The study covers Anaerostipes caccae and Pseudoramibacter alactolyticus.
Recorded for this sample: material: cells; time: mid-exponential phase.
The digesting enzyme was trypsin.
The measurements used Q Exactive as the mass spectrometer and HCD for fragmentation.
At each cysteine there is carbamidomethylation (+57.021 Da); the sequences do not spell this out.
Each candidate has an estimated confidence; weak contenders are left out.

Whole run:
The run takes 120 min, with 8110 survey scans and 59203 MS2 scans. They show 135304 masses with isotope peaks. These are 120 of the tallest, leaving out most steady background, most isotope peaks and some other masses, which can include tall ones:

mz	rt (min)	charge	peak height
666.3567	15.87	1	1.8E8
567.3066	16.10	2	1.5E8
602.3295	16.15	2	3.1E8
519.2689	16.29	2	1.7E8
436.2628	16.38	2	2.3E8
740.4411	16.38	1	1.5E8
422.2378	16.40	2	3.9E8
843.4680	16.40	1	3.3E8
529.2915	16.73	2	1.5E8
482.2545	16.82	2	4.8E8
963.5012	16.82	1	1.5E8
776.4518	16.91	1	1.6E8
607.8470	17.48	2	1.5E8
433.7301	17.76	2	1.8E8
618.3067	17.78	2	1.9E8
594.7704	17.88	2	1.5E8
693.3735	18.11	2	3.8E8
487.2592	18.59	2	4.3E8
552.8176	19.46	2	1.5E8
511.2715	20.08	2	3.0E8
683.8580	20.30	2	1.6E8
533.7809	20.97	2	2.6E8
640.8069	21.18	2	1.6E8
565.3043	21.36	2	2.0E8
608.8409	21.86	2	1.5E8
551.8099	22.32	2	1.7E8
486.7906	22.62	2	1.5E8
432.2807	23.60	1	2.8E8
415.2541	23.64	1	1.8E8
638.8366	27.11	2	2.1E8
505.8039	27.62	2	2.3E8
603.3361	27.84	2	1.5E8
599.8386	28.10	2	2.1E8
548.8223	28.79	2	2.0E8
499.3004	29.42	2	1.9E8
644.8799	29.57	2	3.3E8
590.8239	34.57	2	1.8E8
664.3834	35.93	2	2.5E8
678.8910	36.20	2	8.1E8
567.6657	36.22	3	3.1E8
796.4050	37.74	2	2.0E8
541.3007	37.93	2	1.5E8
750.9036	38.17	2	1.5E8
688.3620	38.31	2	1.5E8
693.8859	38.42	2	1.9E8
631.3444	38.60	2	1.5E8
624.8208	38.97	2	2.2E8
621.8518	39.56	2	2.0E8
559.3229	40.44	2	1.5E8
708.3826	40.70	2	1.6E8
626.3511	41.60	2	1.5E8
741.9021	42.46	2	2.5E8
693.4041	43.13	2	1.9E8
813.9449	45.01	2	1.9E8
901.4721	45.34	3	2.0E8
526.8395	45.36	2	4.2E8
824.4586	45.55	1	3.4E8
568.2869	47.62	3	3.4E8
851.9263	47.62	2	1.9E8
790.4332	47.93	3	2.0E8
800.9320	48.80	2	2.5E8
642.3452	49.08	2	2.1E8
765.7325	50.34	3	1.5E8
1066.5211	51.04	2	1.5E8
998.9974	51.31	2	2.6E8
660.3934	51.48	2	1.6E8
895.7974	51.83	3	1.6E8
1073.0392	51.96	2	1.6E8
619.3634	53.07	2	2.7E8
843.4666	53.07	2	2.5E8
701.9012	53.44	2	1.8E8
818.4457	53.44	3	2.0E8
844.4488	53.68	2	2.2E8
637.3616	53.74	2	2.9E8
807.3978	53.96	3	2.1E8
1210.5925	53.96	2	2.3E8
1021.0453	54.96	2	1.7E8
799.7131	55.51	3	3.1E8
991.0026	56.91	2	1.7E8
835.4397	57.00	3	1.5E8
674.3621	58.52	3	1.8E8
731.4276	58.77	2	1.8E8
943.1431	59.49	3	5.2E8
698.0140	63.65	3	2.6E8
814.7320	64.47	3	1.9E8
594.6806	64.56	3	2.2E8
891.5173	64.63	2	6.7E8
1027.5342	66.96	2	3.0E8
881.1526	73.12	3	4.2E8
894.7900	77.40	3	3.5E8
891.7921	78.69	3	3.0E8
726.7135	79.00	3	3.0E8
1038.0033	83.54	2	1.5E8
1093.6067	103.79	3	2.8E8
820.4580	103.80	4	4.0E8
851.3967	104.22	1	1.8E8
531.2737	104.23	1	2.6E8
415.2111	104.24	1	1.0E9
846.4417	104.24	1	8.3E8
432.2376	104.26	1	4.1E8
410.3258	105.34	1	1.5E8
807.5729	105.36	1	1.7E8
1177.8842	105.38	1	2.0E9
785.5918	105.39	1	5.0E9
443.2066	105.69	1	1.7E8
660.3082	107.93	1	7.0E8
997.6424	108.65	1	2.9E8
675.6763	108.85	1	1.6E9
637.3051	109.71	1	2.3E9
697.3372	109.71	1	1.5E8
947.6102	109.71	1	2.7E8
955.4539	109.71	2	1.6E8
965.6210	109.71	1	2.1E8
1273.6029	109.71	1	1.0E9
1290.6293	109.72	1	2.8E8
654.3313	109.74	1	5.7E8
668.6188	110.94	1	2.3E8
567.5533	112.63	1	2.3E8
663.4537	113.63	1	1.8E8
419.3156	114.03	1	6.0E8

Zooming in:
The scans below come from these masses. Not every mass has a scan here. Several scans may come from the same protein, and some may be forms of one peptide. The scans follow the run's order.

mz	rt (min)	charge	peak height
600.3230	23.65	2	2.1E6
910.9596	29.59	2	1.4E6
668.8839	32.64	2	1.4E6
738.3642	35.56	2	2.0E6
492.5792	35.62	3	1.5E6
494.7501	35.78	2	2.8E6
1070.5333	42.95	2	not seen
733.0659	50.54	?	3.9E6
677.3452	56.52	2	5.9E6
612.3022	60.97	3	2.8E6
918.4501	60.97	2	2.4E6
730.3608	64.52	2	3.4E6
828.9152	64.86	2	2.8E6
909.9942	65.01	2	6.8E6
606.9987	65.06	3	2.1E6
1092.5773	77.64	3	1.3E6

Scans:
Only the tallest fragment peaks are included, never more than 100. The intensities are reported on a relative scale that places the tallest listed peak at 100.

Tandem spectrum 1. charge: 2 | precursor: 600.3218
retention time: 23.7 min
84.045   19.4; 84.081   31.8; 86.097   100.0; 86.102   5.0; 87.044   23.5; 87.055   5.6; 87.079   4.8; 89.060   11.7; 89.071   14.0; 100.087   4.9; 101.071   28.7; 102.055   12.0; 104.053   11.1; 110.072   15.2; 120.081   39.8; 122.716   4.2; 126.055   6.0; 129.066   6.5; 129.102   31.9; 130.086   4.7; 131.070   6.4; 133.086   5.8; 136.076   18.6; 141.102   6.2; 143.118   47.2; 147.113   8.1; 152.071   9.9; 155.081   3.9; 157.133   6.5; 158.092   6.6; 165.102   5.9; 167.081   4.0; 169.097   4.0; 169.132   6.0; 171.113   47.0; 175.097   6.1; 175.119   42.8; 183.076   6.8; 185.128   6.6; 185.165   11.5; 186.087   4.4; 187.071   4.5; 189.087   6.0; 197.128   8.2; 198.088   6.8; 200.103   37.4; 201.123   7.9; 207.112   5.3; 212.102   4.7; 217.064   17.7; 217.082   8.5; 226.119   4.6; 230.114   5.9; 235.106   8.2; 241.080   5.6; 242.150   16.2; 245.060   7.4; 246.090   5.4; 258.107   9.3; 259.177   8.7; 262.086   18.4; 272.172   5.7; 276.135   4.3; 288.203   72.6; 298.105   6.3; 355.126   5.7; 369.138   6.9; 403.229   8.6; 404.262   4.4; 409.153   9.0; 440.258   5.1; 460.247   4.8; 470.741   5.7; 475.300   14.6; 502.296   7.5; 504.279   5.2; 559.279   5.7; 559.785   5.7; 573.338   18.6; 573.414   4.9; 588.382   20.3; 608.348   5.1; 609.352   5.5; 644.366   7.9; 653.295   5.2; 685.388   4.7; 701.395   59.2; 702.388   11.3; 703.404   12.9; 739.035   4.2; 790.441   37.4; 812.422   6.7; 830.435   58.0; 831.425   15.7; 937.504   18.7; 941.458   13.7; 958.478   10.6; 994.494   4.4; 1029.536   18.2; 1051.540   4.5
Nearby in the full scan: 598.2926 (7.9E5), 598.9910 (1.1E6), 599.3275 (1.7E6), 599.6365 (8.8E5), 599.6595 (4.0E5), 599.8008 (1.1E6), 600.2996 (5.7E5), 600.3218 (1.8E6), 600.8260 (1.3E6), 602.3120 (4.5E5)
Rank 1: GLAQEGAAVDLR
Reliability: 0.99
Peak annotations:
  175.119 y1
  288.203 y2
  403.229 y3
  502.296 y4
  573.338 y5
  644.366 y6
  701.395 y7
  830.435 y8
  1029.536 y10
  171.113 b2
  242.150 b3
  158.092 y1-NH3
  812.422 y8-H2O
  941.458 y9-NH3
  470.741 y9-H2O^2
  143.118 a2
  129.066 internal GA
  157.133 internal LA-CO
  185.128 internal LA
  187.071 internal EG
  200.103 internal AQ
  230.114 internal QE-CO
  258.107 internal QE
  84.045 Imm-E-H2O
  86.097 Imm-L/I
  101.071 Imm-Q
  102.055 Imm-E

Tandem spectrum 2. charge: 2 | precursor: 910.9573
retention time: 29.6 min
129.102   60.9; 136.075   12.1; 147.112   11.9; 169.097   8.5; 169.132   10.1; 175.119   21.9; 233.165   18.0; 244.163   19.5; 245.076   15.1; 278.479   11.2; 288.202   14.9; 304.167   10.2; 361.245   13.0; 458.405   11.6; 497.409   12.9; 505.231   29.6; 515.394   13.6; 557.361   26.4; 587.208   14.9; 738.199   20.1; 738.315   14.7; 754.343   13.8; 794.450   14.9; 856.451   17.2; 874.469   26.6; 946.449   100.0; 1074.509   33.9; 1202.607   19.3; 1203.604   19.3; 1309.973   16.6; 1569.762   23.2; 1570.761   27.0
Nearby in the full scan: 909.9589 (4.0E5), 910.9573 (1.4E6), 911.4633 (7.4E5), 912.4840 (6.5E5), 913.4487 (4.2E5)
Rank 1: FLEDLKQPSESEELR selected as M+1
Reliability: 0.90
Peak annotations:
  175.119 y1
  288.202 y2
  946.449 y8
  1074.509 y9
  1202.607 y10
  505.231 b4
  874.469 b7
  856.451 b7-H2O
  233.165 a2
  245.076 internal ED
  1203.604 y10 isotope

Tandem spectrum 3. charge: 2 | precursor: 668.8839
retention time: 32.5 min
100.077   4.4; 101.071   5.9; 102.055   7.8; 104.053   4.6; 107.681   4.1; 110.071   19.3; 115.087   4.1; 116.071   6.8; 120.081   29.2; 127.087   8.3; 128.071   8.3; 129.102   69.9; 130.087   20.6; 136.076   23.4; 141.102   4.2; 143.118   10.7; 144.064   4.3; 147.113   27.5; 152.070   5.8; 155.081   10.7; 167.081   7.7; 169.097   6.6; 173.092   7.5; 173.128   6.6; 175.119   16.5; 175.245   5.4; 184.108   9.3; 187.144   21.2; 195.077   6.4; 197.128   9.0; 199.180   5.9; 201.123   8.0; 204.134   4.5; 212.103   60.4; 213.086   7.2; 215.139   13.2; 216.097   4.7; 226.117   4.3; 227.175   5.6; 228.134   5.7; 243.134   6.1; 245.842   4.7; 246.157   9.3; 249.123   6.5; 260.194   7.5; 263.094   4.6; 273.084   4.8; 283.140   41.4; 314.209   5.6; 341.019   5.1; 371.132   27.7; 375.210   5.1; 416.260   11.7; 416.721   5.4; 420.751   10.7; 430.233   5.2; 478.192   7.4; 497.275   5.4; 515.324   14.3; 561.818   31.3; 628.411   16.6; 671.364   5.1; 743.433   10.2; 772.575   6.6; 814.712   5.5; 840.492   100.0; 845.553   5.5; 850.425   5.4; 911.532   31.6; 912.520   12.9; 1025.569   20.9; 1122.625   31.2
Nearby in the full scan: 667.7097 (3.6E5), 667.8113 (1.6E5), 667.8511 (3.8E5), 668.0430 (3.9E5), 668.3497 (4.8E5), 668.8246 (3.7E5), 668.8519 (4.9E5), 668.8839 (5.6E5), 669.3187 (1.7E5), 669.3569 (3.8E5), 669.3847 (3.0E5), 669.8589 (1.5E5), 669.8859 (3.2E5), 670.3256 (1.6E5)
Rank 1: LTPNAPDIVAVAR
Reliability: 0.99
Peak annotations:
  175.119 y1
  246.157 y2
  416.260 y4
  515.324 y5
  628.411 y6
  743.433 y7
  840.492 y8
  420.751 y8^2
  911.532 y9
  1025.569 y10
  1122.625 y11
  561.818 y11^2
  215.139 b2
  497.275 b5
  197.128 b2-H2O
  187.144 a2
  283.140 internal PNA

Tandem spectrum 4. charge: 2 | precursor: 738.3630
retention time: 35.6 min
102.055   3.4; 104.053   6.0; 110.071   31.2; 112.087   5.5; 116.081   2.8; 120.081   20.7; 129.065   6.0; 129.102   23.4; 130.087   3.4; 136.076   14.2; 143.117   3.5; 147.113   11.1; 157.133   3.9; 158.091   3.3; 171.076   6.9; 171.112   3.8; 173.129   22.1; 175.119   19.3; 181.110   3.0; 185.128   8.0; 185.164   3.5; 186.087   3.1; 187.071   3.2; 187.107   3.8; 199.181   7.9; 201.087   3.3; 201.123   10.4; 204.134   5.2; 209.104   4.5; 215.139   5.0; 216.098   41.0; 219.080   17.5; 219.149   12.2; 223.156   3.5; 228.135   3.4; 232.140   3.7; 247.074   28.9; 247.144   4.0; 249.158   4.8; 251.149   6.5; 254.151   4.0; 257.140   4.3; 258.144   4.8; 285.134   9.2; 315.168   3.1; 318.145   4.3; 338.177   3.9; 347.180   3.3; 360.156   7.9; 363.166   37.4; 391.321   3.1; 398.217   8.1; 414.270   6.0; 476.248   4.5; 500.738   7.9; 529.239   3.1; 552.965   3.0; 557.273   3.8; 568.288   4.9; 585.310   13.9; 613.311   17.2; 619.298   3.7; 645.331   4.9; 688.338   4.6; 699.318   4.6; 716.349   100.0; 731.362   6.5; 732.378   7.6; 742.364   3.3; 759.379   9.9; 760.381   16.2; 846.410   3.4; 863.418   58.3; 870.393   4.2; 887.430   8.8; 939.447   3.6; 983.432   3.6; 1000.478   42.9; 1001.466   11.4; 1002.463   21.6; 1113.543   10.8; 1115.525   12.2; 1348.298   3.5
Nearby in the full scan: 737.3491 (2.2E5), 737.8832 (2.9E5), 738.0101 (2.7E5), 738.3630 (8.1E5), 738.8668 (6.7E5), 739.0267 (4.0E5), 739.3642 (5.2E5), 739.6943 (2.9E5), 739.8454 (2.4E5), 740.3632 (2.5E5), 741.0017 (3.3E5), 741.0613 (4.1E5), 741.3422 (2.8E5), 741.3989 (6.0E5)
Rank 1: TNFLHFPGGCGIR
Reliability: 0.99
Peak annotations:
  175.119 y1
  619.298 y6
  716.349 y7
  863.418 y8
  1000.478 y9
  500.738 y9^2
  216.098 b2
  363.166 b3
  476.248 b4
  613.311 b5
  760.381 b6
  158.091 y1-NH3
  699.318 y7-NH3
  742.364 b6-H2O
  585.310 a5
  732.378 a6
  143.117 internal GI-CO
  171.112 internal GI
  223.156 internal LH-CO
  251.149 internal LH
  257.140 internal HF-CO
  285.134 internal HF
  398.217 internal FLH
  110.071 Imm-H
  112.087 Imm-R-NH3
  120.081 Imm-F

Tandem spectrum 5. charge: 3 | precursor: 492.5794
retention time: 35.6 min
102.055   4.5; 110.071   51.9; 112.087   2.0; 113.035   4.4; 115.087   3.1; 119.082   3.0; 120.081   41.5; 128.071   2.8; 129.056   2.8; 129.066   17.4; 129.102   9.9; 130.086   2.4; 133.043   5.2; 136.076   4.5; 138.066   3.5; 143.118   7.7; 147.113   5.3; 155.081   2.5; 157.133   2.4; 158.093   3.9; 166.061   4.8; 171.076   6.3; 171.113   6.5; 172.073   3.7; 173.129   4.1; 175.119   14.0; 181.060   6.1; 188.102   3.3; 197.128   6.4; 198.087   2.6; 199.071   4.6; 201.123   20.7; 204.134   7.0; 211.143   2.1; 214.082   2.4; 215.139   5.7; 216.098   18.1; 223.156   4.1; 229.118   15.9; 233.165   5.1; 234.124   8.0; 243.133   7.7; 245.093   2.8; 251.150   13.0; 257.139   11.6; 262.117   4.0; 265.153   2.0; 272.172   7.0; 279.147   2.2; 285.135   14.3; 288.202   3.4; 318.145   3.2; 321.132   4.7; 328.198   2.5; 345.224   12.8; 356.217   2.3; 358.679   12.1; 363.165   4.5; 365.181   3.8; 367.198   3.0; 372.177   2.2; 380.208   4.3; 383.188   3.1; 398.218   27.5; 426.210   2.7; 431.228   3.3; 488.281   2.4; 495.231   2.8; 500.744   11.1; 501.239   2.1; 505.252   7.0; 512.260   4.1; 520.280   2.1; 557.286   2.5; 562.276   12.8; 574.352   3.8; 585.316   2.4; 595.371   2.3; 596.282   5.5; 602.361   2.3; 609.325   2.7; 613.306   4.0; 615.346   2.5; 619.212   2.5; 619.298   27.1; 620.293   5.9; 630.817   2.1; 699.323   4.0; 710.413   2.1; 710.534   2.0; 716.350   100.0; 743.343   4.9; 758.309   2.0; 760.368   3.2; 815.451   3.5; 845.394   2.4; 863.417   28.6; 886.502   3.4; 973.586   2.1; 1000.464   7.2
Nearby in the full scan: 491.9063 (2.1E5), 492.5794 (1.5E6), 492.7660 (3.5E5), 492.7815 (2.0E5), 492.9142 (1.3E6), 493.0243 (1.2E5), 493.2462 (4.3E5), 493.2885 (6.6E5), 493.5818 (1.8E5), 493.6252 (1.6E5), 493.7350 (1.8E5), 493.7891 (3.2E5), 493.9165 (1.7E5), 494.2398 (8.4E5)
Same neutral mass as scan 4, at another charge and at about the same time. Shared peaks include that scan's b5, b6, y1, y6, y7, y8, y9 and y9^2.
Rank 1: TNFLHFPGGCGIR
Reliability: 0.99
Peak annotations:
  175.119 y1
  288.202 y2
  345.224 y3
  505.252 y4
  562.276 y5
  619.298 y6
  716.350 y7
  358.679 y7^2
  863.417 y8
  1000.464 y9
  500.744 y9^2
  557.286 y10^2
  630.817 y11^2
  216.098 b2
  363.165 b3
  613.306 b5
  760.368 b6
  158.093 y1-NH3
  328.198 y3-NH3
  699.323 y7-NH3
  198.087 b2-H2O
  199.071 b2-NH3
  596.282 b5-NH3
  743.343 b6-NH3
  372.177 b6-NH3^2
  188.102 a2
  585.316 a5
  143.118 internal GI-CO
  155.081 internal PG
  171.113 internal GI
  223.156 internal LH-CO
  234.124 internal NF-CO
  251.150 internal LH
  257.139 internal HF-CO
  262.117 internal NF
  285.135 internal HF
  398.218 internal FLH
  512.260 internal NFLH
  110.071 Imm-H
  112.087 Imm-R-NH3
  120.081 Imm-F
  133.043 Imm-C(cam)

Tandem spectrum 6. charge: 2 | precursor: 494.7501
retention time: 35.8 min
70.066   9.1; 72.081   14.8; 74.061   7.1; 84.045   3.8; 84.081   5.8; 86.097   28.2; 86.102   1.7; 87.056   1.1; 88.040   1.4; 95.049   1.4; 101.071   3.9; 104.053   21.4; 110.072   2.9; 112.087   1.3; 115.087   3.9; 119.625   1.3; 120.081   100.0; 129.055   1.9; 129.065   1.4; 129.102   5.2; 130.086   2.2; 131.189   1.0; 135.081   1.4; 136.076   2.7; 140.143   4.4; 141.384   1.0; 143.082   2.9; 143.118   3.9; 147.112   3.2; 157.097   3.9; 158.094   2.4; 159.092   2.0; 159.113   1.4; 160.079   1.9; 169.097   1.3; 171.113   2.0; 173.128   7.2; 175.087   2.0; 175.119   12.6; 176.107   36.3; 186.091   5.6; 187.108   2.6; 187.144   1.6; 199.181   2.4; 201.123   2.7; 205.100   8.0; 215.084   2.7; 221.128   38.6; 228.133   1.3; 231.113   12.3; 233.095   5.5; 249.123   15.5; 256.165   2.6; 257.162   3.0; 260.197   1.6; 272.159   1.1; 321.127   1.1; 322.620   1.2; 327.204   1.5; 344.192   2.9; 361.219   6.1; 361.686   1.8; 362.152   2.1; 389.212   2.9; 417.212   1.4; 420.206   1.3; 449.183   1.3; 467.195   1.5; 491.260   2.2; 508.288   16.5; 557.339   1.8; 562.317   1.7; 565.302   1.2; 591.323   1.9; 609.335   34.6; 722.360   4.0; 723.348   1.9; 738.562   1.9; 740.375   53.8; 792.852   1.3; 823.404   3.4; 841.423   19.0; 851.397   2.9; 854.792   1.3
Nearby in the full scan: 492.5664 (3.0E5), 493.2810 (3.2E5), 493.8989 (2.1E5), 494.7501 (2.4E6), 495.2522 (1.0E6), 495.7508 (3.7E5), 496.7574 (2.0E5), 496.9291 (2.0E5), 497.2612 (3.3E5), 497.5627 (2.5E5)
Rank 1: FTMTFSVR
Reliability: 0.99
Peak annotations:
  175.119 y1
  361.219 y3
  508.288 y4
  609.335 y5
  740.375 y6
  841.423 y7
  249.123 b2
  158.094 y1-NH3
  257.162 y2-NH3
  344.192 y3-NH3
  491.260 y4-NH3
  591.323 y5-H2O
  722.360 y6-H2O
  723.348 y6-NH3
  361.686 y6-H2O^2
  231.113 b2-H2O
  362.152 b3-H2O
  221.128 a2
  159.113 internal SV-CO
  169.097 internal SV-H2O
  187.108 internal SV
  205.100 internal TM-CO
  215.084 internal TM-H2O
  233.095 internal TM
  467.195 internal MTFS
  72.081 Imm-V
  74.061 Imm-T
  104.053 Imm-M
  112.087 Imm-R-NH3
  120.081 Imm-F

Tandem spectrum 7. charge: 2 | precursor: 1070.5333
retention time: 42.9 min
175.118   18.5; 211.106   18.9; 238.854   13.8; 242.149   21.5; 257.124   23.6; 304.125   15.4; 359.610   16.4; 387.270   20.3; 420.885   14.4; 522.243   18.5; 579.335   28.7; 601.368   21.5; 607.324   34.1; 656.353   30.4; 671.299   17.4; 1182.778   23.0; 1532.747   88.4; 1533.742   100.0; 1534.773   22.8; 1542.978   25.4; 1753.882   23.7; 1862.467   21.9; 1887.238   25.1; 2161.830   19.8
Rank 1: IQVEHPVTEMVCDVDLVR selected as M+1
Reliability: 0.90
Peak annotations:
  175.118 y1
  387.270 y3
  601.368 y5
  1532.747 y13
  242.149 b2
  607.324 b5
  1533.742 y13 isotope

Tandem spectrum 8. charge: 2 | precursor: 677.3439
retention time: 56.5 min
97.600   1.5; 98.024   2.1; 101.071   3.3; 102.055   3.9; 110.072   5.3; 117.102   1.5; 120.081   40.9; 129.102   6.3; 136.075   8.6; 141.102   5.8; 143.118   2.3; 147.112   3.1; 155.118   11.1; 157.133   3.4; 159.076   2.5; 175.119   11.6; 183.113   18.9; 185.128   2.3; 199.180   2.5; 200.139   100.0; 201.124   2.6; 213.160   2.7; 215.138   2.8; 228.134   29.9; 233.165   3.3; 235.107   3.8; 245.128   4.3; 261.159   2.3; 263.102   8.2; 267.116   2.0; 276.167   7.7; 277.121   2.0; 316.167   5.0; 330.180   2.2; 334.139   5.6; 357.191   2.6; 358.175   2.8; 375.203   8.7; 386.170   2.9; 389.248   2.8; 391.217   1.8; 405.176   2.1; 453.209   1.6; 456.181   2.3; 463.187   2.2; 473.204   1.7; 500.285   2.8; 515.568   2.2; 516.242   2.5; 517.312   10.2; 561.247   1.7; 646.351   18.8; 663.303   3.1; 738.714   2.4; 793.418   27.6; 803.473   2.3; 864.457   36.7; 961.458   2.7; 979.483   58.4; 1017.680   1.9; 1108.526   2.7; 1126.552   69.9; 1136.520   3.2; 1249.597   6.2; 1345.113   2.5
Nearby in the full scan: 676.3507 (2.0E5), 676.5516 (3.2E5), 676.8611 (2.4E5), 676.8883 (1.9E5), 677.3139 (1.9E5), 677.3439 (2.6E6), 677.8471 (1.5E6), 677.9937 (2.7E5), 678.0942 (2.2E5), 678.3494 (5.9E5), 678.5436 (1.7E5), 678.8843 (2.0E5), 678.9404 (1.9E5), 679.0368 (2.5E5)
Rank 1: NLFDAFEQITR
Reliability: 0.99
Peak annotations:
  175.119 y1
  276.167 y2
  389.248 y3
  517.312 y4
  646.351 y5
  793.418 y6
  864.457 y7
  979.483 y8
  1126.552 y9
  228.134 b2
  375.203 b3
  500.285 y4-NH3
  357.191 b3-H2O
  358.175 b3-NH3
  473.204 b4-NH3
  200.139 a2
  215.138 internal IT
  233.165 internal LF-CO
  235.107 internal FD-CO
  261.159 internal LF
  263.102 internal FD
  334.139 internal FDA
  405.176 internal FEQ
  101.071 Imm-Q
  102.055 Imm-E
  120.081 Imm-F

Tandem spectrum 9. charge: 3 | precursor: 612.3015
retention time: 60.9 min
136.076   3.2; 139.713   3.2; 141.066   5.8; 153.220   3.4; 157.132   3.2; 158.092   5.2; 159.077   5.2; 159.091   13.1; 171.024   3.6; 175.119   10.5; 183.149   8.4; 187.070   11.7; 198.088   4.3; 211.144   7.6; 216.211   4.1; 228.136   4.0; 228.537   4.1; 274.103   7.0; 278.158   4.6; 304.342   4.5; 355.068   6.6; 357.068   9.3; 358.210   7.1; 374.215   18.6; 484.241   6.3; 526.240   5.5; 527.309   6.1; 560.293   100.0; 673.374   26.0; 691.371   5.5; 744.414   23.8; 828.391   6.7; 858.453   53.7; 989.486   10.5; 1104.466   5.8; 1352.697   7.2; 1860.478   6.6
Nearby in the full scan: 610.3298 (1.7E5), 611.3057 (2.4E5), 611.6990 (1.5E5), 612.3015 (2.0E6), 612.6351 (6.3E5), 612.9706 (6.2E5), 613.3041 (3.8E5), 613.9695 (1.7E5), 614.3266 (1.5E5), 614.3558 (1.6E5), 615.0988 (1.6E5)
Rank 1: ADSPLFNTMNAIWQAR
Reliability: 0.99
Peak annotations:
  175.119 y1
  374.215 y3
  560.293 y4
  673.374 y5
  744.414 y6
  858.453 y7
  989.486 y8
  187.070 b2
  274.103 b3
  484.241 b5
  158.092 y1-NH3
  828.391 b8-H2O
  159.077 a2
  183.149 internal PL-CO
  211.144 internal PL
  358.210 internal PLF
  159.091 Imm-W

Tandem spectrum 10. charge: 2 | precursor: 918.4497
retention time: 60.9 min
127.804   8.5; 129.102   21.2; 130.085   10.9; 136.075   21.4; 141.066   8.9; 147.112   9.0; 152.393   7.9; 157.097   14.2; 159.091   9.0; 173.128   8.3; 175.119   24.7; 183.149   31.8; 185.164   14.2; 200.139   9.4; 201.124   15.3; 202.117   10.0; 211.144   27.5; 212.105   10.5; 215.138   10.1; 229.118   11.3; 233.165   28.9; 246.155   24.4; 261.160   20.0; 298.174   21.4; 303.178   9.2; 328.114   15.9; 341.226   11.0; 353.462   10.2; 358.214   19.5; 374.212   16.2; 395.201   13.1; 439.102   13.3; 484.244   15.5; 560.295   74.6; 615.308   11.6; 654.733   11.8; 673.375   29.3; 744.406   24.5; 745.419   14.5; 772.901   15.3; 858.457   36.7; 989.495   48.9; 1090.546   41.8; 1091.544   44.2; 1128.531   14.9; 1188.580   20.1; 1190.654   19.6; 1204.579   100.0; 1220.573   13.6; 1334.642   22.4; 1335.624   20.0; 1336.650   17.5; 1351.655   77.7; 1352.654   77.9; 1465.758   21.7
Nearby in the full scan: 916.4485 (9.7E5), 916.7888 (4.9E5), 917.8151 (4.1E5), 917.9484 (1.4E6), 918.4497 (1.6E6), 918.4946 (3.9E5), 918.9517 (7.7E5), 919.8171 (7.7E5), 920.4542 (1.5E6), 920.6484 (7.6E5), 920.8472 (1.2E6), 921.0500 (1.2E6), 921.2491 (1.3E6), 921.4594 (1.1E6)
Rank 1: ADSPLFNTMNAIWQAR selected as M+1
Reliability: 0.99
Peak annotations:
  175.119 y1
  246.155 y2
  374.212 y3
  560.295 y4
  673.375 y5
  744.406 y6
  858.457 y7
  989.495 y8
  1090.546 y9
  1204.579 y10
  1351.655 y11
  484.244 b5
  1334.642 y11-NH3
  183.149 internal PL-CO
  211.144 internal PL
  233.165 internal LF-CO
  261.160 internal LF
  298.174 internal SPL
  358.214 internal PLF
  159.091 Imm-W
  1091.544 y9 isotope
  1352.654 y11 isotope

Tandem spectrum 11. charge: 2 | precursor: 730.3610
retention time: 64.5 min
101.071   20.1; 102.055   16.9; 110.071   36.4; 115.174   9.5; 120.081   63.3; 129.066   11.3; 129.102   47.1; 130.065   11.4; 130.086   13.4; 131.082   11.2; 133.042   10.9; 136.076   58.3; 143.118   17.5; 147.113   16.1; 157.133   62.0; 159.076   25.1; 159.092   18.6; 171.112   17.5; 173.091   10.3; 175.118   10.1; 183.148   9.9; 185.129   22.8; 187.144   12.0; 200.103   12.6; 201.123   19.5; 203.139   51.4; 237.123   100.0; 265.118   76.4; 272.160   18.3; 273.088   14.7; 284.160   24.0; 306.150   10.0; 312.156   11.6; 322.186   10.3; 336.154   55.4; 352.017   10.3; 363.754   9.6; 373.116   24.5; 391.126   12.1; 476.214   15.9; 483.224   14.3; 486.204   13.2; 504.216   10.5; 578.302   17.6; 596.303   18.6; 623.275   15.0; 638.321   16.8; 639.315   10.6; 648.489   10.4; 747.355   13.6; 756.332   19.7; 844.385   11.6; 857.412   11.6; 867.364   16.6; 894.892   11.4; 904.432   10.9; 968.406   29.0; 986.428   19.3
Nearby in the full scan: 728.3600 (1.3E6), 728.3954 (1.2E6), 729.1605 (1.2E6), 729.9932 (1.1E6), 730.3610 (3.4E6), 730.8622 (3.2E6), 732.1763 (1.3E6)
Rank 1: TYAFLCETISALA
Reliability: 0.99
Peak annotations:
  203.139 y2
  265.118 b2
  336.154 b3
  483.224 b4
  596.303 b5
  756.332 b6
  986.428 b8
  185.129 y2-H2O
  578.302 b5-H2O
  867.364 b7-H2O
  968.406 b8-H2O
  237.123 a2
  131.082 internal SA-CO
  159.076 internal SA
  201.123 internal IS
  272.160 internal ISA
  373.116 internal CET-H2O
  391.126 internal CET
  504.216 internal LCET
  102.055 Imm-E
  120.081 Imm-F
  133.042 Imm-C(cam)
  136.076 Imm-Y

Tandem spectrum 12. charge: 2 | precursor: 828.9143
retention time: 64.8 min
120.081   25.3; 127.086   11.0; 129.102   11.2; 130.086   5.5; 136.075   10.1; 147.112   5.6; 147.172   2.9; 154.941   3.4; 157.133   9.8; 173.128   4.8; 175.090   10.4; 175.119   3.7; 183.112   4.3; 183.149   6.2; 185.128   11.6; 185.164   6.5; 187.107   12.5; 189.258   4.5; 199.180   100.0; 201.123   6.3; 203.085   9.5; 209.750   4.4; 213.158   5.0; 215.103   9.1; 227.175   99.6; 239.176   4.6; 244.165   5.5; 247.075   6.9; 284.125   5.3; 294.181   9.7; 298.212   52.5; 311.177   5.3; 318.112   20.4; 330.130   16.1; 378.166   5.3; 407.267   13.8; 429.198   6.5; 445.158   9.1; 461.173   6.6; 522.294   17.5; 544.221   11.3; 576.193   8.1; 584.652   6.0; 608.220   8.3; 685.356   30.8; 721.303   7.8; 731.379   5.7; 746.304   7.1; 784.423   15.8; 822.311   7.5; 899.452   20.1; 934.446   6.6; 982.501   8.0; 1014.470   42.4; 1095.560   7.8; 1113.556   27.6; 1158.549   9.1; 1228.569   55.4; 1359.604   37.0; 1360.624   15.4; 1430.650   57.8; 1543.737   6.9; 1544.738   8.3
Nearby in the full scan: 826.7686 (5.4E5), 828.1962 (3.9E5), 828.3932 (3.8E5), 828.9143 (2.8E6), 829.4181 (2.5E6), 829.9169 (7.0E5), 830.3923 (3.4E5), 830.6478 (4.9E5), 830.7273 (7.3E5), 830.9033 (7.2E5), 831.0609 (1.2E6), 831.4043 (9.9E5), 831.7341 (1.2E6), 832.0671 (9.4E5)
Rank 1: ILAMDVDDVYDLFK
Reliability: 0.99
Peak annotations:
  147.112 y1
  294.181 y2
  407.267 y3
  522.294 y4
  685.356 y5
  784.423 y6
  899.452 y7
  1014.470 y8
  1113.556 y9
  1228.569 y10
  1359.604 y11
  1430.650 y12
  1543.737 y13
  227.175 b2
  298.212 b3
  129.102 y1-H2O
  130.086 y1-NH3
  199.180 a2
  157.133 internal LA-CO
  175.090 internal AM-CO
  185.128 internal LA
  187.107 internal DV-CO
  203.085 internal AM
  215.103 internal DV
  247.075 internal MD
  318.112 internal AMD
  330.130 internal DVD
  378.166 internal DVY
  429.198 internal VDDV
  445.158 internal DVDD
  461.173 internal MDVD
  120.081 Imm-F
  136.075 Imm-Y
  1544.738 y13 isotope

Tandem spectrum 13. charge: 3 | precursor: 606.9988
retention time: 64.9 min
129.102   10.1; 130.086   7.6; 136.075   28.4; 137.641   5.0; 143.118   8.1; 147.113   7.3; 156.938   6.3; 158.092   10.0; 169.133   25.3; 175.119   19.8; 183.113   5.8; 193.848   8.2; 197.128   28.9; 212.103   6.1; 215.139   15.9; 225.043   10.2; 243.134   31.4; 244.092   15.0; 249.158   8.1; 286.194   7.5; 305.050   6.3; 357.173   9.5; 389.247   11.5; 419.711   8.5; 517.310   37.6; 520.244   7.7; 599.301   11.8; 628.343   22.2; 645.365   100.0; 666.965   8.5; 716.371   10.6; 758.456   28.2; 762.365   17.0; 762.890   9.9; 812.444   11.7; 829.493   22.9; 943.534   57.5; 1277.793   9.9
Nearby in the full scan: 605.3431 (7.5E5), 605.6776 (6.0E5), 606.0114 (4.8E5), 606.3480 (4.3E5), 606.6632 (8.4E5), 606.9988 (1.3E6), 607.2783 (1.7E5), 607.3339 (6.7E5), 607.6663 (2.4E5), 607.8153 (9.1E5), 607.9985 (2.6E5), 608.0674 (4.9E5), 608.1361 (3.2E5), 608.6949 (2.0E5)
Rank 1: LELDQYINALQQTLR selected as M+1
Reliability: 0.99
Peak annotations:
  175.119 y1
  389.247 y3
  517.310 y4
  645.365 y5
  758.456 y6
  829.493 y7
  943.534 y8
  243.134 b2
  599.301 b5
  762.365 b6
  158.092 y1-NH3
  628.343 y5-NH3
  215.139 a2
  244.092 internal DQ
  136.075 Imm-Y

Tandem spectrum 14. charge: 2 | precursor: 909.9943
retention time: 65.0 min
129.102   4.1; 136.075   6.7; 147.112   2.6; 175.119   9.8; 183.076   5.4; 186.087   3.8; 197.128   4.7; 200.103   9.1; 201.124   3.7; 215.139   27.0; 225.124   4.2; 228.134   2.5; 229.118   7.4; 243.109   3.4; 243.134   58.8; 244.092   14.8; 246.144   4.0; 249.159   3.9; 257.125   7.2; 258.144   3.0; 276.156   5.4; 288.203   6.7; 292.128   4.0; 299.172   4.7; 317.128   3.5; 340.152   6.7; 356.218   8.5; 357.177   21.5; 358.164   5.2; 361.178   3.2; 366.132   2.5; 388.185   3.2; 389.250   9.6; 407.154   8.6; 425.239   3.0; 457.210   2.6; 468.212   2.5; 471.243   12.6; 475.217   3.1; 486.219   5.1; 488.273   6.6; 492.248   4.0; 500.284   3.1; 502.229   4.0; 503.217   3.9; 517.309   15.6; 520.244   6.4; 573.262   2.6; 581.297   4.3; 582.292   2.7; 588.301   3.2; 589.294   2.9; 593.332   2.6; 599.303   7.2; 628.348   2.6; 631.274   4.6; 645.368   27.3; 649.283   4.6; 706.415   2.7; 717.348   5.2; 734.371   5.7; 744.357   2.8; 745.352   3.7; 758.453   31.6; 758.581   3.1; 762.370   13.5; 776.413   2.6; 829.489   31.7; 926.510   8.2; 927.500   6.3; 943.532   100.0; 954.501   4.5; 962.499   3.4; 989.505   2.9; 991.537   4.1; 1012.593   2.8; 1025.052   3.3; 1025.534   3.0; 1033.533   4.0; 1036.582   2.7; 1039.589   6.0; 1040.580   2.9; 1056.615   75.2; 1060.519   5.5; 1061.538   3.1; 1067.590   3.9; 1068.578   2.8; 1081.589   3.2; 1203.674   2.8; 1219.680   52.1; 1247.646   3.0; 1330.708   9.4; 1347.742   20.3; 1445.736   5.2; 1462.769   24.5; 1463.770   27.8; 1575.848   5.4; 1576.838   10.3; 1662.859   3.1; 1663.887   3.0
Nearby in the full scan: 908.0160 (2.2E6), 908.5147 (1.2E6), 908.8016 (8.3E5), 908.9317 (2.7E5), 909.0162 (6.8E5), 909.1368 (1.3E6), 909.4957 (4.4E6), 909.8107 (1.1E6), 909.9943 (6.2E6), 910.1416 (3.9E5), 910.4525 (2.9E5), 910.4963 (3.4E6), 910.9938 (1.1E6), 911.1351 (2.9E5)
Rank 1: LELDQYINALQQTLR selected as M+1
Reliability: 0.99
Peak annotations:
  175.119 y1
  288.203 y2
  389.250 y3
  517.309 y4
  645.368 y5
  758.453 y6
  829.489 y7
  943.532 y8
  1056.615 y9
  1219.680 y10
  1347.742 y11
  1462.769 y12
  1575.848 y13
  243.134 b2
  356.218 b3
  471.243 b4
  599.303 b5
  762.370 b6
  500.284 y4-NH3
  926.510 y8-NH3
  1039.589 y9-NH3
  1330.708 y11-NH3
  1445.736 y12-NH3
  225.124 b2-H2O
  581.297 b5-H2O
  744.357 b6-H2O
  215.139 a2
  734.371 a6
  186.087 internal NA
  201.124 internal LD-CO
  228.134 internal IN
  229.118 internal LD
  244.092 internal DQ
  257.125 internal QQ
  292.128 internal QY
  299.172 internal INA
  357.177 internal LDQ
  407.154 internal DQY
  486.219 internal ELDQ
  136.075 Imm-Y
  1463.770 y12 isotope
  1576.838 y13 isotope

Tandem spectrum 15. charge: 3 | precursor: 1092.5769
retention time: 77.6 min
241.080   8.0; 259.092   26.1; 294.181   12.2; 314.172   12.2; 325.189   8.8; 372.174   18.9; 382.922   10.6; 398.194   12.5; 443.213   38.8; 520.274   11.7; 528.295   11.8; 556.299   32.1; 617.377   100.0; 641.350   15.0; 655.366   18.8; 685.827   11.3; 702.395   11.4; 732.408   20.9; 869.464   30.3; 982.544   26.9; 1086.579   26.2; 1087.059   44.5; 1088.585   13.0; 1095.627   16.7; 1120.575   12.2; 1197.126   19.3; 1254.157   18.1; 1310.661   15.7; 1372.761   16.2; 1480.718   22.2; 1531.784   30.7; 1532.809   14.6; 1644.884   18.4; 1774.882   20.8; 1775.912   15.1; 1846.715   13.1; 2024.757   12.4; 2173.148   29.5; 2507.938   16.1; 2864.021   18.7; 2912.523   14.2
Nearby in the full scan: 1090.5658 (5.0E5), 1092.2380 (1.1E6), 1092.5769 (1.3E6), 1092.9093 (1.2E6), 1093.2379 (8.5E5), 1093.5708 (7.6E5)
Rank 1: ALEEIVIDGYPTTVELCYLILHDPVFVR selected as M+1
Reliability: 0.90
Peak annotations:
  617.377 y5
  732.408 y6
  869.464 y7
  982.544 y8
  1095.627 y9
  1531.784 y12
  1644.884 y13
  1086.579 y18^2
  1254.157 y21^2
  1310.661 y22^2
  314.172 b3
  443.213 b4
  556.299 b5
  655.366 b6
  241.080 internal EE-H2O
  259.092 internal EE
  372.174 internal LEE
  641.350 internal PTTVEL

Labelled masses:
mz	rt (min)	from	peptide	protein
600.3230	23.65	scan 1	GLAQEGAAVDLR	mtlA
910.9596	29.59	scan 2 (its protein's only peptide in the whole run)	FLEDLKQPSESEELR selected as M+1	Phosphoglucomutase/phosphomannomutase, alpha/beta/alpha domain II (E6MEM0) (rests on one peptide)
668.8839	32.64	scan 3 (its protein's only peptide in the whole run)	LTPNAPDIVAVAR	pyrD (rests on one peptide)
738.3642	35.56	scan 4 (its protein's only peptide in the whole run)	TNFLHFPGGCGIR	accC (rests on one peptide)
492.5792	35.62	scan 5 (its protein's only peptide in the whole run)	TNFLHFPGGCGIR	accC (rests on one peptide)
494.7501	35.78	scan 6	FTMTFSVR	pepD
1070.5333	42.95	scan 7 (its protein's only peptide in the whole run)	IQVEHPVTEMVCDVDLVR selected as M+1	accC (rests on one peptide)
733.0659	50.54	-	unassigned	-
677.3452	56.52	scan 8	NLFDAFEQITR	pepD
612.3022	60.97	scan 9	ADSPLFNTMNAIWQAR	pepD
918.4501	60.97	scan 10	ADSPLFNTMNAIWQAR selected as M+1	pepD
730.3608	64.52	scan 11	TYAFLCETISALA	pepD
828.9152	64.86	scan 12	ILAMDVDDVYDLFK	mtlA
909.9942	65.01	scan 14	LELDQYINALQQTLR selected as M+1	pepD
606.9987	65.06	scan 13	LELDQYINALQQTLR selected as M+1	pepD
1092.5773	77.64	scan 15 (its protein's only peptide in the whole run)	ALEEIVIDGYPTTVELCYLILHDPVFVR selected as M+1	accC (rests on one peptide)

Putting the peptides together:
- Scans 1 and 12: 2 peptides of Mannitol-specific phosphotransferase enzyme IIA component (mtlA, E6MGJ6). These scans cover residues 357-368 and 621-634 of its 634 residues.
- Scans 4, 5, 7 and 15: 3 peptides of Biotin carboxylase (accC, E6MHW6). These scans cover residues 292-309, 354-366 and 405-432 of its 464 residues.
- Scans 6, 8, 9, 10, 11, 13 and 14: 5 peptides of Cytosol non-specific dipeptidase (pepD, E6MHF6). These scans cover residues 12-22, 274-288, 361-368, 406-421 and 474-486 of its 486 residues.